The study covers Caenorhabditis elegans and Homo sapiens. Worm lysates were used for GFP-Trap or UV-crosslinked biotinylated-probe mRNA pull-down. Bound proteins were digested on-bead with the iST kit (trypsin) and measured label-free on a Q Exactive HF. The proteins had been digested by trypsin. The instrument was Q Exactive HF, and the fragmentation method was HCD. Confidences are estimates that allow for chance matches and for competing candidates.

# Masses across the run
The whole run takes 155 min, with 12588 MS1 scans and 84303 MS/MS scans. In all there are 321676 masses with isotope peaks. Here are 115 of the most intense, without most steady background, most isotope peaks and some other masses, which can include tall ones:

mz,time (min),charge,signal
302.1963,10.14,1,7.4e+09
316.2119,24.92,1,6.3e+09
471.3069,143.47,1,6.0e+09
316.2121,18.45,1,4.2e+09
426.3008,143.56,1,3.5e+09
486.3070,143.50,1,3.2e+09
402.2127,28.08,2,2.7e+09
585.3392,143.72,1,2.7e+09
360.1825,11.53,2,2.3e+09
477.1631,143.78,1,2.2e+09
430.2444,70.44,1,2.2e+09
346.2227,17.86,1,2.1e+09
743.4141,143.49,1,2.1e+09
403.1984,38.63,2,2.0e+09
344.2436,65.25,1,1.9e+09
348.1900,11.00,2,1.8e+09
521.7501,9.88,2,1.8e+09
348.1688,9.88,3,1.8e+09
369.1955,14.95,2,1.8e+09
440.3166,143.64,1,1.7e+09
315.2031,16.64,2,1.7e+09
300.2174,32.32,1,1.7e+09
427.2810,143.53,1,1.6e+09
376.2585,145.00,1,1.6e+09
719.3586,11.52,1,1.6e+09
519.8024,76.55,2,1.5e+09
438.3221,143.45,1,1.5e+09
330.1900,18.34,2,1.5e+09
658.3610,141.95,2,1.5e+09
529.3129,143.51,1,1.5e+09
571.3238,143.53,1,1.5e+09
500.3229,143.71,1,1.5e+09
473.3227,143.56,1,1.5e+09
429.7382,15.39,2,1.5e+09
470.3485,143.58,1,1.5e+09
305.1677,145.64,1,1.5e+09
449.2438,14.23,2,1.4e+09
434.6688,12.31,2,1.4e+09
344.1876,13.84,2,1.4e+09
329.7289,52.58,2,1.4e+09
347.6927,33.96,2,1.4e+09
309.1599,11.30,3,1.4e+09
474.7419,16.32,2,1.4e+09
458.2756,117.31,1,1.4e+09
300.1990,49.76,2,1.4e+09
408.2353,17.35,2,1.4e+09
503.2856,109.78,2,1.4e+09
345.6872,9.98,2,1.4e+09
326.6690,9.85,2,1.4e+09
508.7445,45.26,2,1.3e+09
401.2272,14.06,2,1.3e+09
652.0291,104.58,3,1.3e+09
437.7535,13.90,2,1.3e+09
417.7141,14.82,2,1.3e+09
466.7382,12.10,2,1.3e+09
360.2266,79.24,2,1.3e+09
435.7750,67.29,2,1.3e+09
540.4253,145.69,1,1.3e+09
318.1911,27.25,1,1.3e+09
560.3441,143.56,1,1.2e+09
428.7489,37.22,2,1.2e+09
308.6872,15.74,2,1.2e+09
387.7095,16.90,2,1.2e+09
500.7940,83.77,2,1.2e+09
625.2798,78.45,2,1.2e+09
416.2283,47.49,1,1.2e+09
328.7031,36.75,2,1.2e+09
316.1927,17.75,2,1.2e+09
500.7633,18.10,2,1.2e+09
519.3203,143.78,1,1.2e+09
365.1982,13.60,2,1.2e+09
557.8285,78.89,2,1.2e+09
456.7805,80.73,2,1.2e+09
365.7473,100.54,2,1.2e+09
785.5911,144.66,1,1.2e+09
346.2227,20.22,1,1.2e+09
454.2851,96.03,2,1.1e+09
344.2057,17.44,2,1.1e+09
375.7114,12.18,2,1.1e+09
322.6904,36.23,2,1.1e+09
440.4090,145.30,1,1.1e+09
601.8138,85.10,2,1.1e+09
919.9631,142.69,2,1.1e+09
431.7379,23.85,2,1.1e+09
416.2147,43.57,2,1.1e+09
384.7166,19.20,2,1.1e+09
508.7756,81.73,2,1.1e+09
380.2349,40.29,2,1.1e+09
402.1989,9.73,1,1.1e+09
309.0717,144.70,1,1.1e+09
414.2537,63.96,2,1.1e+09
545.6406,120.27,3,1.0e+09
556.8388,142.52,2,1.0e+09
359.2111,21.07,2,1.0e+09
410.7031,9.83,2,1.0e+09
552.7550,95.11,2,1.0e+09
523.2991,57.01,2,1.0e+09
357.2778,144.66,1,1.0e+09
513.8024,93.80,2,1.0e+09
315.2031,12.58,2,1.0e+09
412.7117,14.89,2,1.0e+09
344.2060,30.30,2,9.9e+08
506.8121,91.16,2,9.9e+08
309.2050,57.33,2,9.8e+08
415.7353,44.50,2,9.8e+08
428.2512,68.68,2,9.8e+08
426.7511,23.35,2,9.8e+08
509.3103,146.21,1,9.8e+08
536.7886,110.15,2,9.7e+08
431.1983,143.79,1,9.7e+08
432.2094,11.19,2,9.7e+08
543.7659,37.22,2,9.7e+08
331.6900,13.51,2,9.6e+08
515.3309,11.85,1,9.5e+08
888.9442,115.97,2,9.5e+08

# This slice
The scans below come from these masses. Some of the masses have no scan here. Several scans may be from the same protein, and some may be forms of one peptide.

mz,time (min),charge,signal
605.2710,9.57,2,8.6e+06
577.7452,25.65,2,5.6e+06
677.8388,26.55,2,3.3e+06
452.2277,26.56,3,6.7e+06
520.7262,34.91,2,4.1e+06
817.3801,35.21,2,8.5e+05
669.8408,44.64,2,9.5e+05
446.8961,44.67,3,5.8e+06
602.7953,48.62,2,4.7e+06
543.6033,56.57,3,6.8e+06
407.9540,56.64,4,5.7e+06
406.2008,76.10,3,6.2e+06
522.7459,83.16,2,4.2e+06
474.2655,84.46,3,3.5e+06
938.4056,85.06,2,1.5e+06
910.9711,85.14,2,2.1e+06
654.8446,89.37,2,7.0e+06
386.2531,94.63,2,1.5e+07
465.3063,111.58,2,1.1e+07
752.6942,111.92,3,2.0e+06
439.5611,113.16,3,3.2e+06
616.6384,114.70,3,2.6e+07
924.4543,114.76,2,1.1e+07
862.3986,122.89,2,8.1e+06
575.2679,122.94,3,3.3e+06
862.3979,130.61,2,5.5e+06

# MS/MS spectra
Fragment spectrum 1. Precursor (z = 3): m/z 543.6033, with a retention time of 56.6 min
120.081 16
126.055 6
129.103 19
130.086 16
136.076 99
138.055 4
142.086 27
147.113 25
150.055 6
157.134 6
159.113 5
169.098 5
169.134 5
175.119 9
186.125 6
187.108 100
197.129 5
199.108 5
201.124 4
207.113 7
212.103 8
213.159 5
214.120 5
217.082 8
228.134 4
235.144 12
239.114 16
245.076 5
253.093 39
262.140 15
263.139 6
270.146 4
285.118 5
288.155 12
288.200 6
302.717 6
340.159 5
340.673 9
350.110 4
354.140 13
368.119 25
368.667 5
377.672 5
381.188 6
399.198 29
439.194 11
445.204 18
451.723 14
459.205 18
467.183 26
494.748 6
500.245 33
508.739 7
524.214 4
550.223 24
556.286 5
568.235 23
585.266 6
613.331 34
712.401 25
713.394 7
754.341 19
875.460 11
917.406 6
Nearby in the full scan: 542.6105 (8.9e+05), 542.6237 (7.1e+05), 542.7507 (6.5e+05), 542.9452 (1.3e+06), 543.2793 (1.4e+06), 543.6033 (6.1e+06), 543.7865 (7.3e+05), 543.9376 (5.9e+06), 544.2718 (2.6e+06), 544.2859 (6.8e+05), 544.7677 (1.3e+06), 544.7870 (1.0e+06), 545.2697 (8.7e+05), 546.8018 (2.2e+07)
Proposed peptide: HDDVTK(+58.01)YVITHDK
Probability: 75%
Assigned peaks: Y immonium at 136.08 | b(2) at 253.09 | y(5) at 613.33 | y(4) at 500.25 | y(3) at 399.20 | b(4) at 467.18 | y(6) at 712.40 | y(1) at 147.11 | b(3) at 368.12 | b(5)-H2O at 550.22 | b(5) at 568.24 | b(6) at 754.34 | y(1)-H2O at 129.10 | b(7)(2+) at 459.21 | y(1)-NH3 at 130.09 | TH internal at 239.11 | y(2) at 262.14 | THD internal at 354.14 | YV-CO internal at 235.14 | TK(+58.01) internal at 288.16 | a(4) at 439.19 | y(7) at 875.46 | b(8)(2+) at 508.74 | b(7) at 917.41 | y(3)-H2O at 381.19 | YV internal at 263.14 | b(6)-H2O(2+) at 368.67 | VI internal at 213.16 | b(6)(2+) at 377.67 | VT internal at 201.12 | TK(+58.01)-H2O internal at 270.15 | b(3)-H2O at 350.11

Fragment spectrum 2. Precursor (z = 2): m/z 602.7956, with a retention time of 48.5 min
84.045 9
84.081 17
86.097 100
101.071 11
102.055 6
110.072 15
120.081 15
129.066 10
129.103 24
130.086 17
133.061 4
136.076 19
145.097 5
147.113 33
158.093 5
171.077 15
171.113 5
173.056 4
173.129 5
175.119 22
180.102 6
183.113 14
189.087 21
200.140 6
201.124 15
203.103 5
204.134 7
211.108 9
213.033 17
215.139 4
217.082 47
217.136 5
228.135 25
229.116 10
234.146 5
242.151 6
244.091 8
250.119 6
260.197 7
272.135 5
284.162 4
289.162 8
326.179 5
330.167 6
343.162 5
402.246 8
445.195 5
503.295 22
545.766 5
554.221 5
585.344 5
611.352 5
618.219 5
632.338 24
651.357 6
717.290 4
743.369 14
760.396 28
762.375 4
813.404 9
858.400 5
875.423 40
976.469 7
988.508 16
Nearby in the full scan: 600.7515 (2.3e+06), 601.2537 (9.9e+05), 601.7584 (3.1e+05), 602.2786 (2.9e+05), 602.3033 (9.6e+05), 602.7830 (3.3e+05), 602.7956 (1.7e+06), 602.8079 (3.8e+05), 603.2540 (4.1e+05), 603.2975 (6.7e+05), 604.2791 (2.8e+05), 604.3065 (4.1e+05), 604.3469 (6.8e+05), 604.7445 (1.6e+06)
Proposed peptide: TDLDQETLNR
Probability: 99%
Assigned peaks: L/I immonium at 86.10 | b(2) at 217.08 | y(7) at 875.42 | y(6) at 760.40 | LN internal at 228.14 | y(5) at 632.34 | y(1) at 175.12 | y(4) at 503.30 | a(2) at 189.09 | y(8) at 988.51 | DL-CO internal at 201.12 | y(6)-NH3 at 743.37 | Q immonium at 101.07 | DL internal at 229.12 | E-H2O immonium at 84.05 | y(2) at 289.16 | y(3) at 402.25 | E immonium at 102.06 | b(3) at 330.17 | LN-CO internal at 200.14 | y(7)-NH3 at 858.40 | y(2)-NH3 at 272.14 | b(4) at 445.20 | y(1)-NH3 at 158.09 | TL internal at 215.14

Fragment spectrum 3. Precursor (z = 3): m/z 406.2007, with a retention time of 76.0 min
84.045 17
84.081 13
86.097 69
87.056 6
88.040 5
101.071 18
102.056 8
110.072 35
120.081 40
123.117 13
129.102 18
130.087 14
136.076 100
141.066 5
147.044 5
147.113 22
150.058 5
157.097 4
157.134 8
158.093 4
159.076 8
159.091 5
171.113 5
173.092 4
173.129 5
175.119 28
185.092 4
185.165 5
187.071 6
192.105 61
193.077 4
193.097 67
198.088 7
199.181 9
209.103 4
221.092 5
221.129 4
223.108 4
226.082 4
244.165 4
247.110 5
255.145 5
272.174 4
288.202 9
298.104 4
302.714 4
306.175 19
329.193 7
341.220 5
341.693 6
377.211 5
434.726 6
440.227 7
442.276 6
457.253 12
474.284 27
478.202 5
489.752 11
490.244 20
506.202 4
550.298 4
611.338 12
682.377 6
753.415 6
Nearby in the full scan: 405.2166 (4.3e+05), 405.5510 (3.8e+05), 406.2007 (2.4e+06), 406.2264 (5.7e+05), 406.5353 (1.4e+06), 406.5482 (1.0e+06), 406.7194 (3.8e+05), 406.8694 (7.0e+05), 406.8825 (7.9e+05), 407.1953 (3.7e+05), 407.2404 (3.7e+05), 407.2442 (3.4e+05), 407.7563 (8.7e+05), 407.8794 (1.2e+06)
Proposed peptide: GYQDAAHWLR
Probability: 99%
Assigned peaks: Y immonium at 136.08 | L/I immonium at 86.10 | a(2) at 193.10 | H immonium at 110.07 | y(1) at 175.12 | y(3) at 474.28 | y(8)-NH3(2+) at 490.24 | y(4)(2+) at 306.18 | Q immonium at 101.07 | Q-NH3 immonium at 84.05 | y(4) at 611.34 | y(3)-NH3 at 457.25 | y(8)-H2O(2+) at 489.75 | y(2) at 288.20 | DA-CO internal at 159.08 | DA internal at 187.07 | y(5)(2+) at 341.69 | y(5) at 682.38 | y(6) at 753.42 | y(7)(2+) at 434.73 | b(2) at 221.09 | y(6)(2+) at 377.21 | D immonium at 88.04 | W immonium at 159.09 | y(1)-NH3 at 158.09 | AH internal at 209.10

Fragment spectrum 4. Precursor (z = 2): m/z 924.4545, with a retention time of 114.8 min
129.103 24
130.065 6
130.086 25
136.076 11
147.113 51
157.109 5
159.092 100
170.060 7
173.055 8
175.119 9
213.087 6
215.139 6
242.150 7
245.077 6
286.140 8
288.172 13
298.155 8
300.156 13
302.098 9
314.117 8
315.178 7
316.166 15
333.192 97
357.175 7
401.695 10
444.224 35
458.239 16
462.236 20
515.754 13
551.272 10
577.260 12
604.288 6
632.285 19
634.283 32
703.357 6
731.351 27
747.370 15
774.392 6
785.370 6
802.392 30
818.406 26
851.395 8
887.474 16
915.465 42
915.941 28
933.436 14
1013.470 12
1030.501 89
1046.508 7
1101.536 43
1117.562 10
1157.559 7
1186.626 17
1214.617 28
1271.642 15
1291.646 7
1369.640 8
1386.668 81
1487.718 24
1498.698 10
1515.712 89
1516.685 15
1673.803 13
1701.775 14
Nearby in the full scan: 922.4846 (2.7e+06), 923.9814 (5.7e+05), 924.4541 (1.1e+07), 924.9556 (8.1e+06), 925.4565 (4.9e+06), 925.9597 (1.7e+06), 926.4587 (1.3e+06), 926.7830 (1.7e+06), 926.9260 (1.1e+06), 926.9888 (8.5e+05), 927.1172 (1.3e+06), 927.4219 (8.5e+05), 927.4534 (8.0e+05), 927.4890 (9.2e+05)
Proposed peptide: RMSQEVAIDALGDEWK
Probability: 99%
Assigned peaks: W immonium at 159.09 | y(2) at 333.19 | b(14) at 1515.71 | b(9) at 1030.50 | b(13) at 1386.67 | y(1) at 147.11 | b(10) at 1101.54 | b(8) at 915.47 | y(3)-H2O at 444.22 | y(5) at 634.28 | b(7) at 802.39 | b(11) at 1214.62 | precursor-NH3(2+) at 915.94 | b(6) at 731.35 | y(7) at 818.41 | y(1)-NH3 at 130.09 | a(14) at 1487.72 | y(1)-H2O at 129.10 | y(3) at 462.24 | b(5) at 632.29 | a(11) at 1186.63 | a(8) at 887.47 | b(8)(2+) at 458.24 | y(2)-NH3 at 316.17 | b(12) at 1271.64 | y(6) at 747.37 | y(8) at 933.44 | b(15) at 1701.78 | b(9)(2+) at 515.75 | y(15)-H2O at 1673.80 | EVA internal at 300.16 | y(4) at 577.26 | b(9)-NH3 at 1013.47 | b(10)(2+) at 551.27 | y(10) at 1117.56 | b(14)-NH3 at 1498.70 | GDE internal at 302.10 | LGD internal at 286.14 | b(15)(2+) at 851.40 | b(13)-NH3 at 1369.64 | GD internal at 173.06 | ALG internal at 242.15 | y(9) at 1046.51 | b(3)-H2O at 357.18 | a(7) at 774.39 | a(5) at 604.29 | DE internal at 245.08 | a(6) at 703.36 | b(7)-NH3 at 785.37

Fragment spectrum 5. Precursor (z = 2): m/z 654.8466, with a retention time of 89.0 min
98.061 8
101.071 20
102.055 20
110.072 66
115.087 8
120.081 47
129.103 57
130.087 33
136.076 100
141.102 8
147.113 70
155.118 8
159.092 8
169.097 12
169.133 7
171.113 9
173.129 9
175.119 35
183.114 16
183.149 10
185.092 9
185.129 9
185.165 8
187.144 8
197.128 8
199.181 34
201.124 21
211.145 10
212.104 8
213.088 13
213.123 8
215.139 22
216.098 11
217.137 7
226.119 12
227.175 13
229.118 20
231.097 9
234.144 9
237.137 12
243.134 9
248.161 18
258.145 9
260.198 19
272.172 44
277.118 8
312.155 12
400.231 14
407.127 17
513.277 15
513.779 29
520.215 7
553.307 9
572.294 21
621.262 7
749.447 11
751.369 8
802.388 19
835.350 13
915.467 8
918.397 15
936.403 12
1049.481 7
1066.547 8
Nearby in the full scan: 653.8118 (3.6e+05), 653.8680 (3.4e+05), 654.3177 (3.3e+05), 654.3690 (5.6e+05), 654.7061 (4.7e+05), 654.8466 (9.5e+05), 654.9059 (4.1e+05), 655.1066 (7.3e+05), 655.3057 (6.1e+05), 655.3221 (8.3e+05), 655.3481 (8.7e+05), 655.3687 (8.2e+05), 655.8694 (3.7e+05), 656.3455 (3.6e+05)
Proposed peptide: no reliable match

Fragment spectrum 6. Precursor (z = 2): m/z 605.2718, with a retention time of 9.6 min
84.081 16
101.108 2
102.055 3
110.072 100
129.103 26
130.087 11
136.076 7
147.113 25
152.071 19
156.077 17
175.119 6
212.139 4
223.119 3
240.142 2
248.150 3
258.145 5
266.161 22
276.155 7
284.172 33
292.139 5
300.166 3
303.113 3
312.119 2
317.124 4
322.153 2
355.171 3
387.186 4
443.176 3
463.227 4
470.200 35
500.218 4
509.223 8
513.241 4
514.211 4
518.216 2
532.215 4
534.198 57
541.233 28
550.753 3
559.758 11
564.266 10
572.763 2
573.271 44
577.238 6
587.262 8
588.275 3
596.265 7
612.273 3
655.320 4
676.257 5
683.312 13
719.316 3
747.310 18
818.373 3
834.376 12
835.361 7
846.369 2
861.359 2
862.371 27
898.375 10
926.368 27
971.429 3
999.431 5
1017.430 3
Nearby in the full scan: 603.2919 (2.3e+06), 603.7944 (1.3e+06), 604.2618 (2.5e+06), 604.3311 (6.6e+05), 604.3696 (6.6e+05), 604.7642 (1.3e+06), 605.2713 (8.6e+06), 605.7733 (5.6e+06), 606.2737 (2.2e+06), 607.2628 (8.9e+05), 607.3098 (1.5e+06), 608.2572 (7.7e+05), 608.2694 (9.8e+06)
Proposed peptide: unassigned

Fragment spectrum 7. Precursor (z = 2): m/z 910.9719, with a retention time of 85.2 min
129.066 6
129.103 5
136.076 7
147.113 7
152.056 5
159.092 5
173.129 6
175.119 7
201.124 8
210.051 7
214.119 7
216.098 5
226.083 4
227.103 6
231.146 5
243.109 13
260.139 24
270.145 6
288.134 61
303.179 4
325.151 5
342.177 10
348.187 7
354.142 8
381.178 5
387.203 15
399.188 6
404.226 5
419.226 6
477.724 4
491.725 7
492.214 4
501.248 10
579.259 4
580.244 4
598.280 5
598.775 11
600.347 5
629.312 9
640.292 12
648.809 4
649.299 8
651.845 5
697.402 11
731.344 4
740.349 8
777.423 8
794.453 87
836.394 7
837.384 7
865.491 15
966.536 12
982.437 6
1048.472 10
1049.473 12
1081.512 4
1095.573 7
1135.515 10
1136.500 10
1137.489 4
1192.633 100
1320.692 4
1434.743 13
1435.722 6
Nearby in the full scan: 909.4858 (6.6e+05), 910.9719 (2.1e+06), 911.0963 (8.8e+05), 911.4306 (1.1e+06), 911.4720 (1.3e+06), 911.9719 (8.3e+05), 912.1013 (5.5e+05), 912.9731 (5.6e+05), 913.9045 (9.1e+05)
Proposed peptide: TWVNQPETAPPPVTQR
Probability: 99%
Assigned peaks: y(11) at 1192.63 | y(7) at 794.45 | b(2) at 288.13 | a(2) at 260.14 | y(8) at 865.49 | b(3) at 387.20 | y(13) at 1434.74 | NQ internal at 243.11 | y(9) at 966.54 | y(6) at 697.40 | b(4) at 501.25 | VNQ internal at 342.18 | b(5) at 629.31 | y(7)-NH3 at 777.42 | VT internal at 201.12 | VN internal at 214.12 | b(7)-H2O at 837.38 | y(10) at 1095.57 | y(1) at 175.12 | PETA internal at 399.19 | PE internal at 227.10 | VT-CO internal at 173.13 | TAP internal at 270.15 | y(12)-H2O(2+) at 651.85 | y(5) at 600.35 | W immonium at 159.09 | y(3) at 404.23 | y(2) at 303.18 | y(12) at 1320.69

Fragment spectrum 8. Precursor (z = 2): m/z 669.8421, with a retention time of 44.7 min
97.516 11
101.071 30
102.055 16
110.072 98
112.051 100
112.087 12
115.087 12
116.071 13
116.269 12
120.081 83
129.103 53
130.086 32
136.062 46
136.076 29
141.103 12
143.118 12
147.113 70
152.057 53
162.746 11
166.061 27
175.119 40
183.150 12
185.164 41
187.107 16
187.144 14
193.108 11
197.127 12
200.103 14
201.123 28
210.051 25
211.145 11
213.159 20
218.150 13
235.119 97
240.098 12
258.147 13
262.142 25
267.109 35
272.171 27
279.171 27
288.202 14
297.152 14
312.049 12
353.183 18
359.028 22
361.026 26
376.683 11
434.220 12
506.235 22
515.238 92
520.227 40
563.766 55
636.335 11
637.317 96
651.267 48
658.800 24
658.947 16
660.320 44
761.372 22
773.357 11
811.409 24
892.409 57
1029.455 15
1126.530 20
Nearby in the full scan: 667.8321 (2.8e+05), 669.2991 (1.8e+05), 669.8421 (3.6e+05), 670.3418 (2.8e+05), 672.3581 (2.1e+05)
Proposed peptide: IVPHMTPEATDK
Probability: 99%
Assigned peaks: H immonium at 110.07 | y(9)(2+) at 515.24 | y(1) at 147.11 | y(8) at 892.41 | y(10)(2+) at 563.77 | y(1)-H2O at 129.10 | y(6) at 660.32 | a(2) at 185.16 | y(1)-NH3 at 130.09 | y(2) at 262.14 | y(9)-H2O(2+) at 506.24 | y(7) at 761.37 | b(2) at 213.16 | y(10) at 1126.53 | E immonium at 102.06 | y(9) at 1029.46 | y(4) at 434.22

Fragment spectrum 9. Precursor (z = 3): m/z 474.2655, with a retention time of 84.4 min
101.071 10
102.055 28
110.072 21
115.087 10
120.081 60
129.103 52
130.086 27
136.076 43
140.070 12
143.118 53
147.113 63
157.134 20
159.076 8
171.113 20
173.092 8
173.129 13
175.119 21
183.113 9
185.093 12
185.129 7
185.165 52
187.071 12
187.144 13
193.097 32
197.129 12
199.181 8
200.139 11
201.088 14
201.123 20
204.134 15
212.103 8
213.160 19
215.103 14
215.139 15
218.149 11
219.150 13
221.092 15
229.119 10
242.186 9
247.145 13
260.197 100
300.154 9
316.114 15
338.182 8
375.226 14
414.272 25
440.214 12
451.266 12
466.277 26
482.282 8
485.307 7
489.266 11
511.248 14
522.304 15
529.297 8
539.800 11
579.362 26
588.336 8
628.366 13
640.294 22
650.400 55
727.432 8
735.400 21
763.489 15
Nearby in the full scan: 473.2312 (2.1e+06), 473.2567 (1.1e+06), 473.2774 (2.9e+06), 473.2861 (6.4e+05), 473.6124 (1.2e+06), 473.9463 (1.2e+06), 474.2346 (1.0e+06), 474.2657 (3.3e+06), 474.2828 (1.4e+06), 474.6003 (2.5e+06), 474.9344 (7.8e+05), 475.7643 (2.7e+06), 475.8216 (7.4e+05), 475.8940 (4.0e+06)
Proposed peptide: QTLDAEIAIYRK
Probability: 99%
Assigned peaks: y(1) at 147.11 | y(5) at 650.40 | y(1)-H2O at 129.10 | Y immonium at 136.08 | E immonium at 102.06 | y(1)-NH3 at 130.09 | y(3) at 466.28 | y(4) at 579.36 | b(6)-H2O at 640.29 | y(6) at 763.49 | DAE internal at 316.11 | b(5)-H2O at 511.25 | b(4)-H2O at 440.21 | y(9)(2+) at 539.80 | a(1) at 101.07 | LDA internal at 300.15 | b(2)-H2O at 212.10 | y(8)(2+) at 482.28

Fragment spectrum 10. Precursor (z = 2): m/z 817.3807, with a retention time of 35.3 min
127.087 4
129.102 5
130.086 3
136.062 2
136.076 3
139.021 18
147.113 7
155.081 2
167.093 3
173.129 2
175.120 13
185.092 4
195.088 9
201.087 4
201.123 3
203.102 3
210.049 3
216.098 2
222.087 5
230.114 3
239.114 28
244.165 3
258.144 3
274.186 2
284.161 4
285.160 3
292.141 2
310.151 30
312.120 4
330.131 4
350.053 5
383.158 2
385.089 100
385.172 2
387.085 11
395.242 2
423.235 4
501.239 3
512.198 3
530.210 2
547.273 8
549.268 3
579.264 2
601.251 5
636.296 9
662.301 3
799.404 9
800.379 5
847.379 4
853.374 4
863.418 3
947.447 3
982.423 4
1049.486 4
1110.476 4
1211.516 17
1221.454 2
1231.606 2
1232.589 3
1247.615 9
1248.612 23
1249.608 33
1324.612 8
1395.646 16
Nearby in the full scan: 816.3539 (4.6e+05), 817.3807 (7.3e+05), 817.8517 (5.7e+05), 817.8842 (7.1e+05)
Proposed peptide: THAITQETDTETMR
Probability: 99%
Assigned peaks: b(3) at 310.15 | b(2) at 239.11 | y(10) at 1211.52 | y(12) at 1395.65 | y(1) at 175.12 | y(11) at 1324.61 | y(9) at 1110.48 | b(4) at 423.24 | y(8) at 982.42 | y(7) at 853.37 | b(3)-H2O at 292.14 | a(4) at 395.24

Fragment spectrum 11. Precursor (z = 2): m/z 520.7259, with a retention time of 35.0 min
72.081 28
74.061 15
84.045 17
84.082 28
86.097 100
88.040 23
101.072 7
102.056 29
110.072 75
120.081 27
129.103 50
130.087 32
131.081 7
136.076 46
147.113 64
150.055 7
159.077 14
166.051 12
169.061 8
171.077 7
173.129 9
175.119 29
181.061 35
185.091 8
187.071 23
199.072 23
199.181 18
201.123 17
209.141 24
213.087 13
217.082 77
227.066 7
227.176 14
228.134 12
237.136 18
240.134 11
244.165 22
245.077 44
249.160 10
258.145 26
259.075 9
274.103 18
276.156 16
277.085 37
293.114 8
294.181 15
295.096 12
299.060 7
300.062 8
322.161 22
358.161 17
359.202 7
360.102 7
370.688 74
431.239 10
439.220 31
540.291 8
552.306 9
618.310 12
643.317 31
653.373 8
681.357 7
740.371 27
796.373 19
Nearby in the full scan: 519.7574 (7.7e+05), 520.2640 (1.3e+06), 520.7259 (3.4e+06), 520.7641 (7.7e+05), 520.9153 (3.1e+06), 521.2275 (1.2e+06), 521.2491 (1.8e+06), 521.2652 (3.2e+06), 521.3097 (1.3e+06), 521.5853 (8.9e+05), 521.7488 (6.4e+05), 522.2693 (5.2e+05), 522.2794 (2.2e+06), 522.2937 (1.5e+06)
Proposed peptide: DEDEIYEK
Probability: 99%
Assigned peaks: L/I immonium at 86.10 | a(2) at 217.08 | y(1) at 147.11 | y(1)-H2O at 129.10 | Y immonium at 136.08 | b(2) at 245.08 | y(1)-NH3 at 130.09 | y(3) at 439.22 | E immonium at 102.06 | K-NH3 immonium at 84.08 | y(2)-H2O at 258.15 | a(1) at 88.04 | y(6) at 796.37 | E-H2O immonium at 84.05 | DEI internal at 358.16 | y(2) at 276.16 | y(4) at 552.31 | b(3) at 360.10 | b(2)-H2O at 227.07

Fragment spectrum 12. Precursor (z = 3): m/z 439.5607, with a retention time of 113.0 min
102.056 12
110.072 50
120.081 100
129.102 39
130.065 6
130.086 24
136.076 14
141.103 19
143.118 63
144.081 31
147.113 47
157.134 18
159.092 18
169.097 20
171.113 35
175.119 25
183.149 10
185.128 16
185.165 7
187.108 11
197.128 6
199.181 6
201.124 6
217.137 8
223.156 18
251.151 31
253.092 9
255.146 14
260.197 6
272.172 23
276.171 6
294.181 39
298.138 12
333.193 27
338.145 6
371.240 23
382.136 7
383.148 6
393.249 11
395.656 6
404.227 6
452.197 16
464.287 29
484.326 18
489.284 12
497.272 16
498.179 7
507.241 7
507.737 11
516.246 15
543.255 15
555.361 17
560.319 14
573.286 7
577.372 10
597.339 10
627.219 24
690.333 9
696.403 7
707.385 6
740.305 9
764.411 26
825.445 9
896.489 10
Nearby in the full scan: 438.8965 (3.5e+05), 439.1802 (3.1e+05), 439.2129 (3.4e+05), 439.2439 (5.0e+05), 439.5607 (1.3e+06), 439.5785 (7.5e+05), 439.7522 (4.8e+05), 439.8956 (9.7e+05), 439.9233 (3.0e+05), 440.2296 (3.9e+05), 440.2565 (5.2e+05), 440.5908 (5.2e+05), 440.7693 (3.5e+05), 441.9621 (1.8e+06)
Proposed peptide: NMHDEIIAVFK
Probability: 99%
Assigned peaks: F immonium at 120.08 | H immonium at 110.07 | y(1) at 147.11 | y(2) at 294.18 | y(1)-H2O at 129.10 | y(4) at 464.29 | b(5) at 627.22 | y(1)-NH3 at 130.09 | E immonium at 102.06 | y(3) at 393.25 | y(5) at 577.37 | b(6) at 740.31 | b(4) at 498.18 | HDE internal at 382.14 | y(2)-H2O at 276.17 | b(3) at 383.15 | y(3)(2+) at 197.13

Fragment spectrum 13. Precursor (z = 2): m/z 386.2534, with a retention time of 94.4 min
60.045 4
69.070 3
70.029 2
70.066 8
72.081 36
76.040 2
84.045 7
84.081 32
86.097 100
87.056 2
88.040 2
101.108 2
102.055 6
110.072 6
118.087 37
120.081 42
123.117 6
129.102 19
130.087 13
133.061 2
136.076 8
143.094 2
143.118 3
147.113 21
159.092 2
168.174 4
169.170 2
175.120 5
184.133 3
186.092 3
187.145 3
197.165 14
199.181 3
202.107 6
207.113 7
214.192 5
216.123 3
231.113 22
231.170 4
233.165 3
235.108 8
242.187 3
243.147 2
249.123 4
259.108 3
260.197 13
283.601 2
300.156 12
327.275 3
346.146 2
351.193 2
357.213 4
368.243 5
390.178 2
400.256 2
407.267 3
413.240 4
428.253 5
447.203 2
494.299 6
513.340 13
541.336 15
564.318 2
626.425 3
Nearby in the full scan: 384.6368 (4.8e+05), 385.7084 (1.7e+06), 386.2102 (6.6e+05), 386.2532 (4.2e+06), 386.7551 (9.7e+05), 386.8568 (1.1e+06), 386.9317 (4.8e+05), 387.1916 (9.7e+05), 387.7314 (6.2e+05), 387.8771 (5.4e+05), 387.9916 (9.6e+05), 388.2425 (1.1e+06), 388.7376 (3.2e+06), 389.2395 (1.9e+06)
Proposed peptide: KIDALIV
Probability: 45%
Not ruled out: KIDALLV - 45%
The sequence fits with Ile and with Leu.
Assigned peaks under the best match: L/I immonium at 86.10 | y(1) at 118.09 | V immonium at 72.08 | K-NH3 immonium at 84.08 | b(5) at 541.34 | a(5) at 513.34 | IDA internal at 300.16 | b(4) at 428.25 | a(2) at 214.19 | y(2) at 231.17 | IDAL internal at 413.24 | b(3) at 357.21 | b(2) at 242.19 | a(1) at 101.11 | a(4) at 400.26 | D immonium at 88.04

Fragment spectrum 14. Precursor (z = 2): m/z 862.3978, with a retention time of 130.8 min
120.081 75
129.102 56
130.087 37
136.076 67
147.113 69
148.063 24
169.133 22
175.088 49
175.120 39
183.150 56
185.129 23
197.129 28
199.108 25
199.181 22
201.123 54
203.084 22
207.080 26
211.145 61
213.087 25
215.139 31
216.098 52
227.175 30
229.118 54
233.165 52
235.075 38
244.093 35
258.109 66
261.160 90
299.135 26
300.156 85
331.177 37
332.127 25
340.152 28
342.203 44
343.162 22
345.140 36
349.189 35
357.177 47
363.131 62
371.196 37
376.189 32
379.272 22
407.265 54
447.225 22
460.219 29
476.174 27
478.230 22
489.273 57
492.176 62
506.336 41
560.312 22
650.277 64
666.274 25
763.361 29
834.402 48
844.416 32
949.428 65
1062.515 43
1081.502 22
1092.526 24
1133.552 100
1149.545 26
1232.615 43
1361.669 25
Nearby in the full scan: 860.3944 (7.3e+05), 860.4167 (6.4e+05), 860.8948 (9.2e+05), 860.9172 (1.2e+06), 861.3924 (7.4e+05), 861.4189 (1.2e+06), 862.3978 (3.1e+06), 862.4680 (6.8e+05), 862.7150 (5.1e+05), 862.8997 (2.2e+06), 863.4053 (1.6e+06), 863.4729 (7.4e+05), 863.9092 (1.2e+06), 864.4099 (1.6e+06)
Proposed peptide: M(+15.99)SQEVAIDALGDEW(+15.99)K
Probability: 90%
Assigned peaks: y(10) at 1133.55 | EVA internal at 300.16 | y(1) at 147.11 | y(8) at 949.43 | y(5) at 650.28 | b(3) at 363.13 | b(4) at 492.18 | y(1)-H2O at 129.10 | y(7) at 834.40 | QEV internal at 357.18 | y(9) at 1062.52 | y(11) at 1232.62 | b(2) at 235.08 | AIDA internal at 371.20 | y(2)-H2O at 331.18 | y(1)-NH3 at 130.09 | SQE internal at 345.14 | y(2) at 349.19 | y(3)-H2O at 460.22 | y(6) at 763.36 | a(2) at 207.08 | b(3)-CH4SO at 299.14 | y(12) at 1361.67 | y(3) at 478.23

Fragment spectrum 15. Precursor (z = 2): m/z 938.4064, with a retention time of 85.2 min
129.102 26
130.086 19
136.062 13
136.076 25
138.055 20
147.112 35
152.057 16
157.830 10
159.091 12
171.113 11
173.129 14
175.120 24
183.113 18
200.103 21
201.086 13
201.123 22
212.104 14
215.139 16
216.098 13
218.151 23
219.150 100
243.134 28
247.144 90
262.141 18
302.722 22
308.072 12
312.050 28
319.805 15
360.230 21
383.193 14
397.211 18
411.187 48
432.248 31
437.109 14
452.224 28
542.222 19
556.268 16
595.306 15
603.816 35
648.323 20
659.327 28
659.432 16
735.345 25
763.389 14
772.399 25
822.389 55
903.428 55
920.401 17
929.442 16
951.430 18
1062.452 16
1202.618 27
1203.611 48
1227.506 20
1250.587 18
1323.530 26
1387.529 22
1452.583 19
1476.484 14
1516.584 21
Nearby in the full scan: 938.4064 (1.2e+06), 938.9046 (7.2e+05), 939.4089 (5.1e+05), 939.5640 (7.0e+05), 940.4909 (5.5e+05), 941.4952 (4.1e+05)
Proposed peptide: FVLEC(+57.02)M(+15.99)EESSSEGLDK
Probability: 99%
Assigned peaks: a(2) at 219.15 | b(2) at 247.14 | y(8) at 822.39 | y(1) at 147.11 | y(4) at 432.25 | y(1)-H2O at 129.10 | y(7) at 735.35 | y(12) at 1387.53 | b(3) at 360.23 | y(13) at 1516.58 | y(11) at 1227.51 | y(6) at 648.32 | y(1)-NH3 at 130.09 | y(13)-CH4SO at 1452.58 | y(9) at 951.43 | y(2) at 262.14 | y(10)-H2O at 1062.45

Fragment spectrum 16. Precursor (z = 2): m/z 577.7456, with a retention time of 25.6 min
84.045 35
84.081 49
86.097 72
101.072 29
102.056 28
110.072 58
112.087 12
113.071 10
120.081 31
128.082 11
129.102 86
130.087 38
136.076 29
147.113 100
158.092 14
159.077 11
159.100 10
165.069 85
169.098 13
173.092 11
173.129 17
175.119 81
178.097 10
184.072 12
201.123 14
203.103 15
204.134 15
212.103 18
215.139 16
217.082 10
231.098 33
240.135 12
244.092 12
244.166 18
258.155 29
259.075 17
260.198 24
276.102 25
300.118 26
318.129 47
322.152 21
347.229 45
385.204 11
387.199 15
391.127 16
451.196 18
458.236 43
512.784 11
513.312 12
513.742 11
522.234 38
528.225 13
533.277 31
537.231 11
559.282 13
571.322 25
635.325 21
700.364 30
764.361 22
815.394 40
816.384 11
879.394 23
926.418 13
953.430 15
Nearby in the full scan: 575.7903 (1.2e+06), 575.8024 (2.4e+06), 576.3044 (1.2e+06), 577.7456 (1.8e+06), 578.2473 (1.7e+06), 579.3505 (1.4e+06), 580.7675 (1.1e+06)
Proposed peptide: M(+15.99)QDELAEM(+15.99)R
Probability: 99%
Assigned peaks: y(1) at 175.12 | L/I immonium at 86.10 | y(4)-CH4SO at 458.24 | y(7)-CH4SO at 815.39 | y(4) at 522.23 | E-H2O immonium at 84.05 | y(6)-CH4SO at 700.36 | Q immonium at 101.07 | y(2)-CH4SO at 258.16 | E immonium at 102.06 | y(5)-CH4SO at 571.32 | b(2) at 276.10 | y(7) at 879.39 | y(6) at 764.36 | y(5) at 635.33 | y(2) at 322.15 | b(2)-CH4SO at 212.10 | y(3) at 451.20 | b(2)-NH3 at 259.08 | b(3) at 391.13 | y(3)-CH4SO at 387.20 | y(1)-NH3 at 158.09 | R-NH3 immonium at 112.09

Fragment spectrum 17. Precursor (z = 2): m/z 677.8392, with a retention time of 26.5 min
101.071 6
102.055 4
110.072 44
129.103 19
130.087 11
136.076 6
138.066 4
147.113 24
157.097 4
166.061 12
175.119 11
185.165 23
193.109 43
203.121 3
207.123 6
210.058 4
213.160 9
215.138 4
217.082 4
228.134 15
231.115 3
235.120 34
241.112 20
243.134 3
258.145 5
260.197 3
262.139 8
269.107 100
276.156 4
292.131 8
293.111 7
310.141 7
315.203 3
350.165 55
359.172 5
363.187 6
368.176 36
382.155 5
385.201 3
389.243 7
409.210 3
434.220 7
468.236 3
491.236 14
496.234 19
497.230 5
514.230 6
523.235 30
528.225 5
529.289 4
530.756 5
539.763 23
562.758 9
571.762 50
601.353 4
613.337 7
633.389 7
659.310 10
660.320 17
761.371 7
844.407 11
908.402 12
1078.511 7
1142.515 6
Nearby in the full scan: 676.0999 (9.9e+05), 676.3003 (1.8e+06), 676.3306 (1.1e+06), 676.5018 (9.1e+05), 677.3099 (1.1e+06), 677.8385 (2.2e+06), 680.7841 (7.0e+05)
Compared with scan 8, this peptide measures about 15.99 Da heavier. Recurring here: that scan's b(2), y(1), y(2), y(4), y(6) and y(7). Moved by the same mass, divided by the ion's charge: that scan's y(8) to 908.40, y(9)(2+) to 523.24, y(10) to 1142.52, y(10)(2+) to 571.76.
Proposed peptide: IVPHM(+15.99)TPEATDK
Probability: 99%
Assigned peaks: y(10)(2+) at 571.76 | H immonium at 110.07 | y(9)(2+) at 523.24 | y(1) at 147.11 | y(10)-CH4SO(2+) at 539.76 | a(2) at 185.17 | y(1)-H2O at 129.10 | y(6) at 660.32 | y(9)-CH4SO(2+) at 491.24 | y(8) at 908.40 | y(8)-CH4SO at 844.41 | y(1)-NH3 at 130.09 | b(2) at 213.16 | y(10)-H2O(2+) at 562.76 | y(2) at 262.14 | y(7) at 761.37 | y(10)-CH4SO at 1078.51 | y(4) at 434.22 | y(3) at 363.19 | y(10) at 1142.52 | y(9)-H2O(2+) at 514.23 | PHM(+15.99) internal at 382.16 | E immonium at 102.06

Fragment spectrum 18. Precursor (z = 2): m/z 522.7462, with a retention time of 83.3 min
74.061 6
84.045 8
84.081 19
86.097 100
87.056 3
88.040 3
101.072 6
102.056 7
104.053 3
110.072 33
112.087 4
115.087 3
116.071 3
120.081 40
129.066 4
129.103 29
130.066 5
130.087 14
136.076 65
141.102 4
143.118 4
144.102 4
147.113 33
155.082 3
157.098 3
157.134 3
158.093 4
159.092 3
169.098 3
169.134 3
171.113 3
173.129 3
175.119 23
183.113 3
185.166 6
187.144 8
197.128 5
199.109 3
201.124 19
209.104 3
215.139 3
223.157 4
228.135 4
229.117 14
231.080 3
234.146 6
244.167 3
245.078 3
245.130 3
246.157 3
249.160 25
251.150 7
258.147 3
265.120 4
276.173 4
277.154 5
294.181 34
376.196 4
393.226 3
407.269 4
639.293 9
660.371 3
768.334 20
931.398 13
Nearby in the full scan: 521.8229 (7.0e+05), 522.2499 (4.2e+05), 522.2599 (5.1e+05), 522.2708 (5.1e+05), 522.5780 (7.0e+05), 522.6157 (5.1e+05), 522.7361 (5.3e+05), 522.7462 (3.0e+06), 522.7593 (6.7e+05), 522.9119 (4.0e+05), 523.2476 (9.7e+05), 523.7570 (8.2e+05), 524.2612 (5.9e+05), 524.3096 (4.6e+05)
Proposed peptide: IYEDMFAR
Probability: 85%
Assigned peaks: L/I immonium at 86.10 | Y immonium at 136.08 | F immonium at 120.08 | a(2) at 249.16 | y(1) at 175.12 | y(6) at 768.33 | y(7) at 931.40 | y(5) at 639.29 | E-H2O immonium at 84.05 | E immonium at 102.06 | b(2) at 277.15 | y(1)-NH3 at 158.09 | y(3)-NH3 at 376.20 | R-NH3 immonium at 112.09 | y(3) at 393.23 | M immonium at 104.05 | D immonium at 88.04 | y(2) at 246.16 | ED internal at 245.08

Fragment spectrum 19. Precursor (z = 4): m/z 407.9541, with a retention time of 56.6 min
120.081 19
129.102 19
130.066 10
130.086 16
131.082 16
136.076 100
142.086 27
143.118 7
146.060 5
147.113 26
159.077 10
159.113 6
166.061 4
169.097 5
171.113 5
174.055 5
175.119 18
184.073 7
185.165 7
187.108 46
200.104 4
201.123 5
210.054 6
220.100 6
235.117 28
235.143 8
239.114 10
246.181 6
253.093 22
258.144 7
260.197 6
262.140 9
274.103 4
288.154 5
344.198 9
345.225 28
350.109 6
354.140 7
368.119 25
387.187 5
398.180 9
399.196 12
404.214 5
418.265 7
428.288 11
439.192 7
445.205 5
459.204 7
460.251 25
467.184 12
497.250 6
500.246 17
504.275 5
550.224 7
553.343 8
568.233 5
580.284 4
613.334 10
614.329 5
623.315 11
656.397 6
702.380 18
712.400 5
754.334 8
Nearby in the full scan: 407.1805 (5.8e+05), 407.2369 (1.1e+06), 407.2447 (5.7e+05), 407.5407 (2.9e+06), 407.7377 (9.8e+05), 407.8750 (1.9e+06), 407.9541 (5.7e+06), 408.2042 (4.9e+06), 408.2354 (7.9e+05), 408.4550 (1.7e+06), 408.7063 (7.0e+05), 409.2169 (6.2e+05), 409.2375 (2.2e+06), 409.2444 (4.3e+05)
Proposed peptide: HDDVTK(+58.01)YVITHDK
Probability: 75%
Assigned peaks: Y immonium at 136.08 | y(1) at 147.11 | b(3) at 368.12 | b(2) at 253.09 | y(1)-H2O at 129.10 | y(4) at 500.25 | y(1)-NH3 at 130.09 | y(3) at 399.20 | b(4) at 467.18 | y(5) at 613.33 | y(2) at 262.14 | b(6) at 754.33 | b(5)-H2O at 550.22 | b(7)(2+) at 459.20 | THD internal at 354.14 | a(4) at 439.19 | b(3)-H2O at 350.11 | b(5) at 568.23 | y(6) at 712.40 | y(3)(2+) at 200.10

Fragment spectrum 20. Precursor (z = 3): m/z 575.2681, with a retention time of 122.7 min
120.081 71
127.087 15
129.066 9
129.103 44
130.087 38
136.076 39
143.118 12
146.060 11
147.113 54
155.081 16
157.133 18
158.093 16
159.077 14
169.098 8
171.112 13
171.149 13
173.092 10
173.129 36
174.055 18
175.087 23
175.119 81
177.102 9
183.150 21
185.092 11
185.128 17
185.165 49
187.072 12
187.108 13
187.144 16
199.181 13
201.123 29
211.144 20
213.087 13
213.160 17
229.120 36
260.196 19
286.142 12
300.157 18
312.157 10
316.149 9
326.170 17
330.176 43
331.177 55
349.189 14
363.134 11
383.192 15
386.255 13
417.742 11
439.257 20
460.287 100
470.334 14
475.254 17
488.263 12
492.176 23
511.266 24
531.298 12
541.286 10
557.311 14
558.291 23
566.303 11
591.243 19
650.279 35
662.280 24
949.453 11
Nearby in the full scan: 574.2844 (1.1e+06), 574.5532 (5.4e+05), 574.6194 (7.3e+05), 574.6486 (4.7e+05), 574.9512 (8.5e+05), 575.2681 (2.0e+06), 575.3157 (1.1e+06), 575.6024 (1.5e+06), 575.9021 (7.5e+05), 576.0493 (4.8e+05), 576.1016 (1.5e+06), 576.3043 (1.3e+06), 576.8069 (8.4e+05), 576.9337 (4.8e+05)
Same neutral mass as scan 14, at another charge, but 8 min earlier. Recurring here: scan 14's b(3), b(4), y(1), y(2) and y(5).
Proposed peptide: M(+15.99)SQEVAIDALGDEW(+15.99)K
Probability: 90%
Assigned peaks: y(2)-H2O at 331.18 | y(1) at 147.11 | y(1)-H2O at 129.10 | y(1)-NH3 at 130.09 | y(5) at 650.28 | b(6) at 662.28 | b(4) at 492.18 | b(5) at 591.24 | y(2) at 349.19 | b(3) at 363.13

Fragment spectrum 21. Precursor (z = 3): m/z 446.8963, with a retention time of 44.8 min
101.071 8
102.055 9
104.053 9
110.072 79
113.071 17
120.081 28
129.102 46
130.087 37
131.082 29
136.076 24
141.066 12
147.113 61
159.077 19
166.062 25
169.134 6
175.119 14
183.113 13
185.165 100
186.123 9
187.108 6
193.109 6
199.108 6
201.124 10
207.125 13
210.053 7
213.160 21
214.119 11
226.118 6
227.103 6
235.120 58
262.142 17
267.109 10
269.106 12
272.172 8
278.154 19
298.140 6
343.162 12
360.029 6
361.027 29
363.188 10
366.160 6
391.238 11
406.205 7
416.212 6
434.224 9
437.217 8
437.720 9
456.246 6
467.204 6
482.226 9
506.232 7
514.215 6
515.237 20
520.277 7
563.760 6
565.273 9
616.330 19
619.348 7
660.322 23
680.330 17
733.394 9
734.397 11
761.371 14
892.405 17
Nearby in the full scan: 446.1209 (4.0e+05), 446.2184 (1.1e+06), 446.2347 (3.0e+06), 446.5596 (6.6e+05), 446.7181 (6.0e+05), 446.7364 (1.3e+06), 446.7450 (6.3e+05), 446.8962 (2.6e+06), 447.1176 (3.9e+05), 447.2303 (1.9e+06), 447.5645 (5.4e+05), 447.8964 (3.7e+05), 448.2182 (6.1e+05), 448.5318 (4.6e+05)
Same neutral mass as scan 8, in a different charge state and at about the same time. The peaks in common include scan 8's y(1), y(2), y(4), y(6), y(7), y(8), y(9)(2+) and y(10)(2+).
Proposed peptide: IVPHMTPEATDK
Probability: 99%
Assigned peaks: a(2) at 185.17 | H immonium at 110.07 | y(1) at 147.11 | PH internal at 235.12 | y(1)-H2O at 129.10 | y(1)-NH3 at 130.09 | y(6) at 660.32 | b(2) at 213.16 | y(9)(2+) at 515.24 | y(8) at 892.41 | y(2) at 262.14 | y(7) at 761.37 | PH-CO internal at 207.13 | HM internal at 269.11 | y(3) at 363.19 | E immonium at 102.06 | M immonium at 104.05 | y(4) at 434.22 | y(9)-H2O(2+) at 506.23 | y(4)-H2O at 416.21 | PEA internal at 298.14 | y(10)(2+) at 563.76 | PHM internal at 366.16 | TP internal at 199.11 | PHMT internal at 467.20 | PEATD internal at 514.22 | PE internal at 227.10
Another precursor seems to contribute: GTNVELMK/2 at m/z 446.23, with b(2) at 159.08 | y(2) at 278.15 | y(3) at 391.24 | y(4) at 520.28 | y(5) at 619.35 | y(6) at 733.39

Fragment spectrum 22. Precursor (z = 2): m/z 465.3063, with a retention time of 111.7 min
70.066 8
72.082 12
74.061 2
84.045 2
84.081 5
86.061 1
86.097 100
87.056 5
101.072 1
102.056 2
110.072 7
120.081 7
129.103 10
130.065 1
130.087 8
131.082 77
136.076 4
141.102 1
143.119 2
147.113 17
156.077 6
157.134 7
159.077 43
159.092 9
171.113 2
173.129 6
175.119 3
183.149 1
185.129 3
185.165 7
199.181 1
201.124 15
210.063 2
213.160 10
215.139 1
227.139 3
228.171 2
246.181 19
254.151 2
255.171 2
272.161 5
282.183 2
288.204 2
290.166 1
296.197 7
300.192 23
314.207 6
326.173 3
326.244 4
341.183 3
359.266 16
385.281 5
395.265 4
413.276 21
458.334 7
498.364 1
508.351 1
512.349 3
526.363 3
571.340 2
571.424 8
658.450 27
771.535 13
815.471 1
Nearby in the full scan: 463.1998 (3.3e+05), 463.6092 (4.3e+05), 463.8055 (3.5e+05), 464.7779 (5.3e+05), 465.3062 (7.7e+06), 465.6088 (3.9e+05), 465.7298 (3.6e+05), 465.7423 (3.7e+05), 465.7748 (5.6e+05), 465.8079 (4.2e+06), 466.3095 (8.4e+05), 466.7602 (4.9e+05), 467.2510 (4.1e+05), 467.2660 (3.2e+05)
Proposed peptide: SALSLVIVK
Probability: 99%
Assigned peaks: L/I immonium at 86.10 | a(2) at 131.08 | b(2) at 159.08 | y(6) at 658.45 | SLV internal at 300.19 | y(8)-NH3(2+) at 413.28 | y(2) at 246.18 | y(1) at 147.11 | y(3) at 359.27 | LS internal at 201.12 | y(7) at 771.54 | V immonium at 72.08 | y(1)-H2O at 129.10 | LV internal at 213.16 | y(5) at 571.42 | y(1)-NH3 at 130.09 | LV-CO internal at 185.17 | y(4) at 458.33 | LSL-H2O internal at 296.20 | AL-CO internal at 157.13 | LS-CO internal at 173.13 | LSL internal at 314.21 | K-NH3 immonium at 84.08 | b(3) at 272.16 | LVI internal at 326.24 | AL internal at 185.13 | b(4)-H2O at 341.18 | y(2)-H2O at 228.17 | b(3)-H2O at 254.15 | b(6) at 571.34 | SLV-H2O internal at 282.18

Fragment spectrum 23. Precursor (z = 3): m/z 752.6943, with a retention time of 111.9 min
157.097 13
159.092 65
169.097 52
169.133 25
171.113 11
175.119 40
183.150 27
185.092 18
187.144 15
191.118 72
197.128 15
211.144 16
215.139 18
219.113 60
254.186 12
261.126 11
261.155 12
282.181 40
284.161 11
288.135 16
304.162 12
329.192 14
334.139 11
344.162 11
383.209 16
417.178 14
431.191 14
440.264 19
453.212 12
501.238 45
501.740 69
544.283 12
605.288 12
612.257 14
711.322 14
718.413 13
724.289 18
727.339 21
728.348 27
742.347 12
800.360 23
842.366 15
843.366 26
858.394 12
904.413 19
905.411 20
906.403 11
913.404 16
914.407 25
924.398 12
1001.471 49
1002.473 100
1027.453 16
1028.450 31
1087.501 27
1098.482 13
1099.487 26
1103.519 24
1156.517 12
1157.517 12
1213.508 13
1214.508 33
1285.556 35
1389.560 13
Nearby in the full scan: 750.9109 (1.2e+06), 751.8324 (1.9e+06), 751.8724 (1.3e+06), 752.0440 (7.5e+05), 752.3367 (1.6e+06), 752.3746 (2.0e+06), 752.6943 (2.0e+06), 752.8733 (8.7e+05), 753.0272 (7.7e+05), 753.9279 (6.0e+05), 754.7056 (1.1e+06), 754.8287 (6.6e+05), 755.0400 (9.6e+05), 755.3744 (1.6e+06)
Proposed peptide: SPVM(+15.99)LLPIGASDDMAHSQNEK
Probability: 90%
Assigned peaks: y(4)-NH3 at 501.24 | y(15)(2+) at 800.36 | b(2) at 185.09 | b(4) at 431.19 | y(13) at 1389.56 | a(2) at 157.10 | b(5) at 544.28 | y(6) at 742.35 | y(5) at 605.29 | b(3) at 284.16
Another precursor seems to contribute: AFADANADFFEER/2 at m/z 751.83, with y(1) at 175.12 | b(2) at 219.11 | y(2) at 304.16 | y(5) at 727.34 | y(6) at 842.37 | y(7) at 913.40 | y(8) at 1027.45 | y(9) at 1098.48 | y(10) at 1213.51

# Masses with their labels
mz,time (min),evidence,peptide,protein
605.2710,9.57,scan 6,unassigned,-
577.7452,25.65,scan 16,M(+15.99)QDELAEM(+15.99)R,ifa-1
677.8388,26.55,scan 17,IVPHM(+15.99)TPEATDK,Peptidase M20 dimerisation domain-containing protein (Q9BL46)
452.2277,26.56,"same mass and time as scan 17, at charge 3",IVPHM(+15.99)TPEATDK,Peptidase M20 dimerisation domain-containing protein (Q9BL46)
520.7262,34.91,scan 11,DEDEIYEK,Peptidase M20 dimerisation domain-containing protein (Q9BL46)
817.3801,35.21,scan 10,THAITQETDTETMR,ifa-1
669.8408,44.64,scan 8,IVPHMTPEATDK,Peptidase M20 dimerisation domain-containing protein (Q9BL46)
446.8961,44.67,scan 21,IVPHMTPEATDK,Peptidase M20 dimerisation domain-containing protein (Q9BL46)
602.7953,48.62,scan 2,TDLDQETLNR,ifa-1
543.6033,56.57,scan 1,HDDVTK(+58.01)YVITHDK (uncertain),"rps-6, if the peptide is right"
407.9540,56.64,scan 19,HDDVTK(+58.01)YVITHDK (uncertain),"rps-6, if the peptide is right"
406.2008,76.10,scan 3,GYQDAAHWLR,Phosphatidylinositol 4-kinase type 2 (Q23083)
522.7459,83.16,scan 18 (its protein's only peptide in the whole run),IYEDMFAR,tni-3 (rests on one peptide)
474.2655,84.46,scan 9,QTLDAEIAIYRK,ifa-1
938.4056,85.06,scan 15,FVLEC(+57.02)M(+15.99)EESSSEGLDK,Peptidase M20 dimerisation domain-containing protein (Q9BL46)
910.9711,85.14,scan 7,TWVNQPETAPPPVTQR,Phosphatidylinositol 4-kinase type 2 (Q23083)
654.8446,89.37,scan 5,unassigned,-
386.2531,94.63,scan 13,KIDALIV (I or L uncertain),ifa-1 (or a close relative)
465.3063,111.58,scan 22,SALSLVIVK,rps-6
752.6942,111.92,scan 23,SPVM(+15.99)LLPIGASDDMAHSQNEK,Peptidase M20 dimerisation domain-containing protein (Q9BL46)
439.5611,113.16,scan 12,NMHDEIIAVFK,Phosphatidylinositol 4-kinase type 2 (Q23083)
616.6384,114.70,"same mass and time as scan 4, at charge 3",RMSQEVAIDALGDEWK,rps-6
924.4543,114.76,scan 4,RMSQEVAIDALGDEWK,rps-6
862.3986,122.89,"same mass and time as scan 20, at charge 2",M(+15.99)SQEVAIDALGDEW(+15.99)K,rps-6
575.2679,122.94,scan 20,M(+15.99)SQEVAIDALGDEW(+15.99)K,rps-6
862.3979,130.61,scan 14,M(+15.99)SQEVAIDALGDEW(+15.99)K,rps-6

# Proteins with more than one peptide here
- Scans 2, 9, 10, 13 and 16: 5 peptides of Intermediate filament protein ifa-1 (ifa-1, P90901). These scans cover residues 147-155, 171-177, 219-228, 402-413 and 434-447 of its 575 residues. 1 of the peptides could also come from a close relative.
- Scans 3, 7 and 12: 3 peptides of Phosphatidylinositol 4-kinase type 2 (CELE_ZC8.6, Q23083). These scans cover residues 142-152 and 266-291 of its 593 residues.
- Scans 4, 14, 20 and 22: 3 peptides of Small ribosomal subunit protein eS6 (rps-6, Q9NEN6). These scans cover residues 31-46 and 107-115 of its 246 residues. Scans 1 and 19 may belong here too.
- Scans 8, 11, 15, 17, 21 and 23: 4 peptides of Peptidase M20 dimerisation domain-containing protein (CELE_Y71H2AM.11, Q9BL46). These scans cover residues 160-175, 271-278, 343-354 and 429-449 of its 472 residues.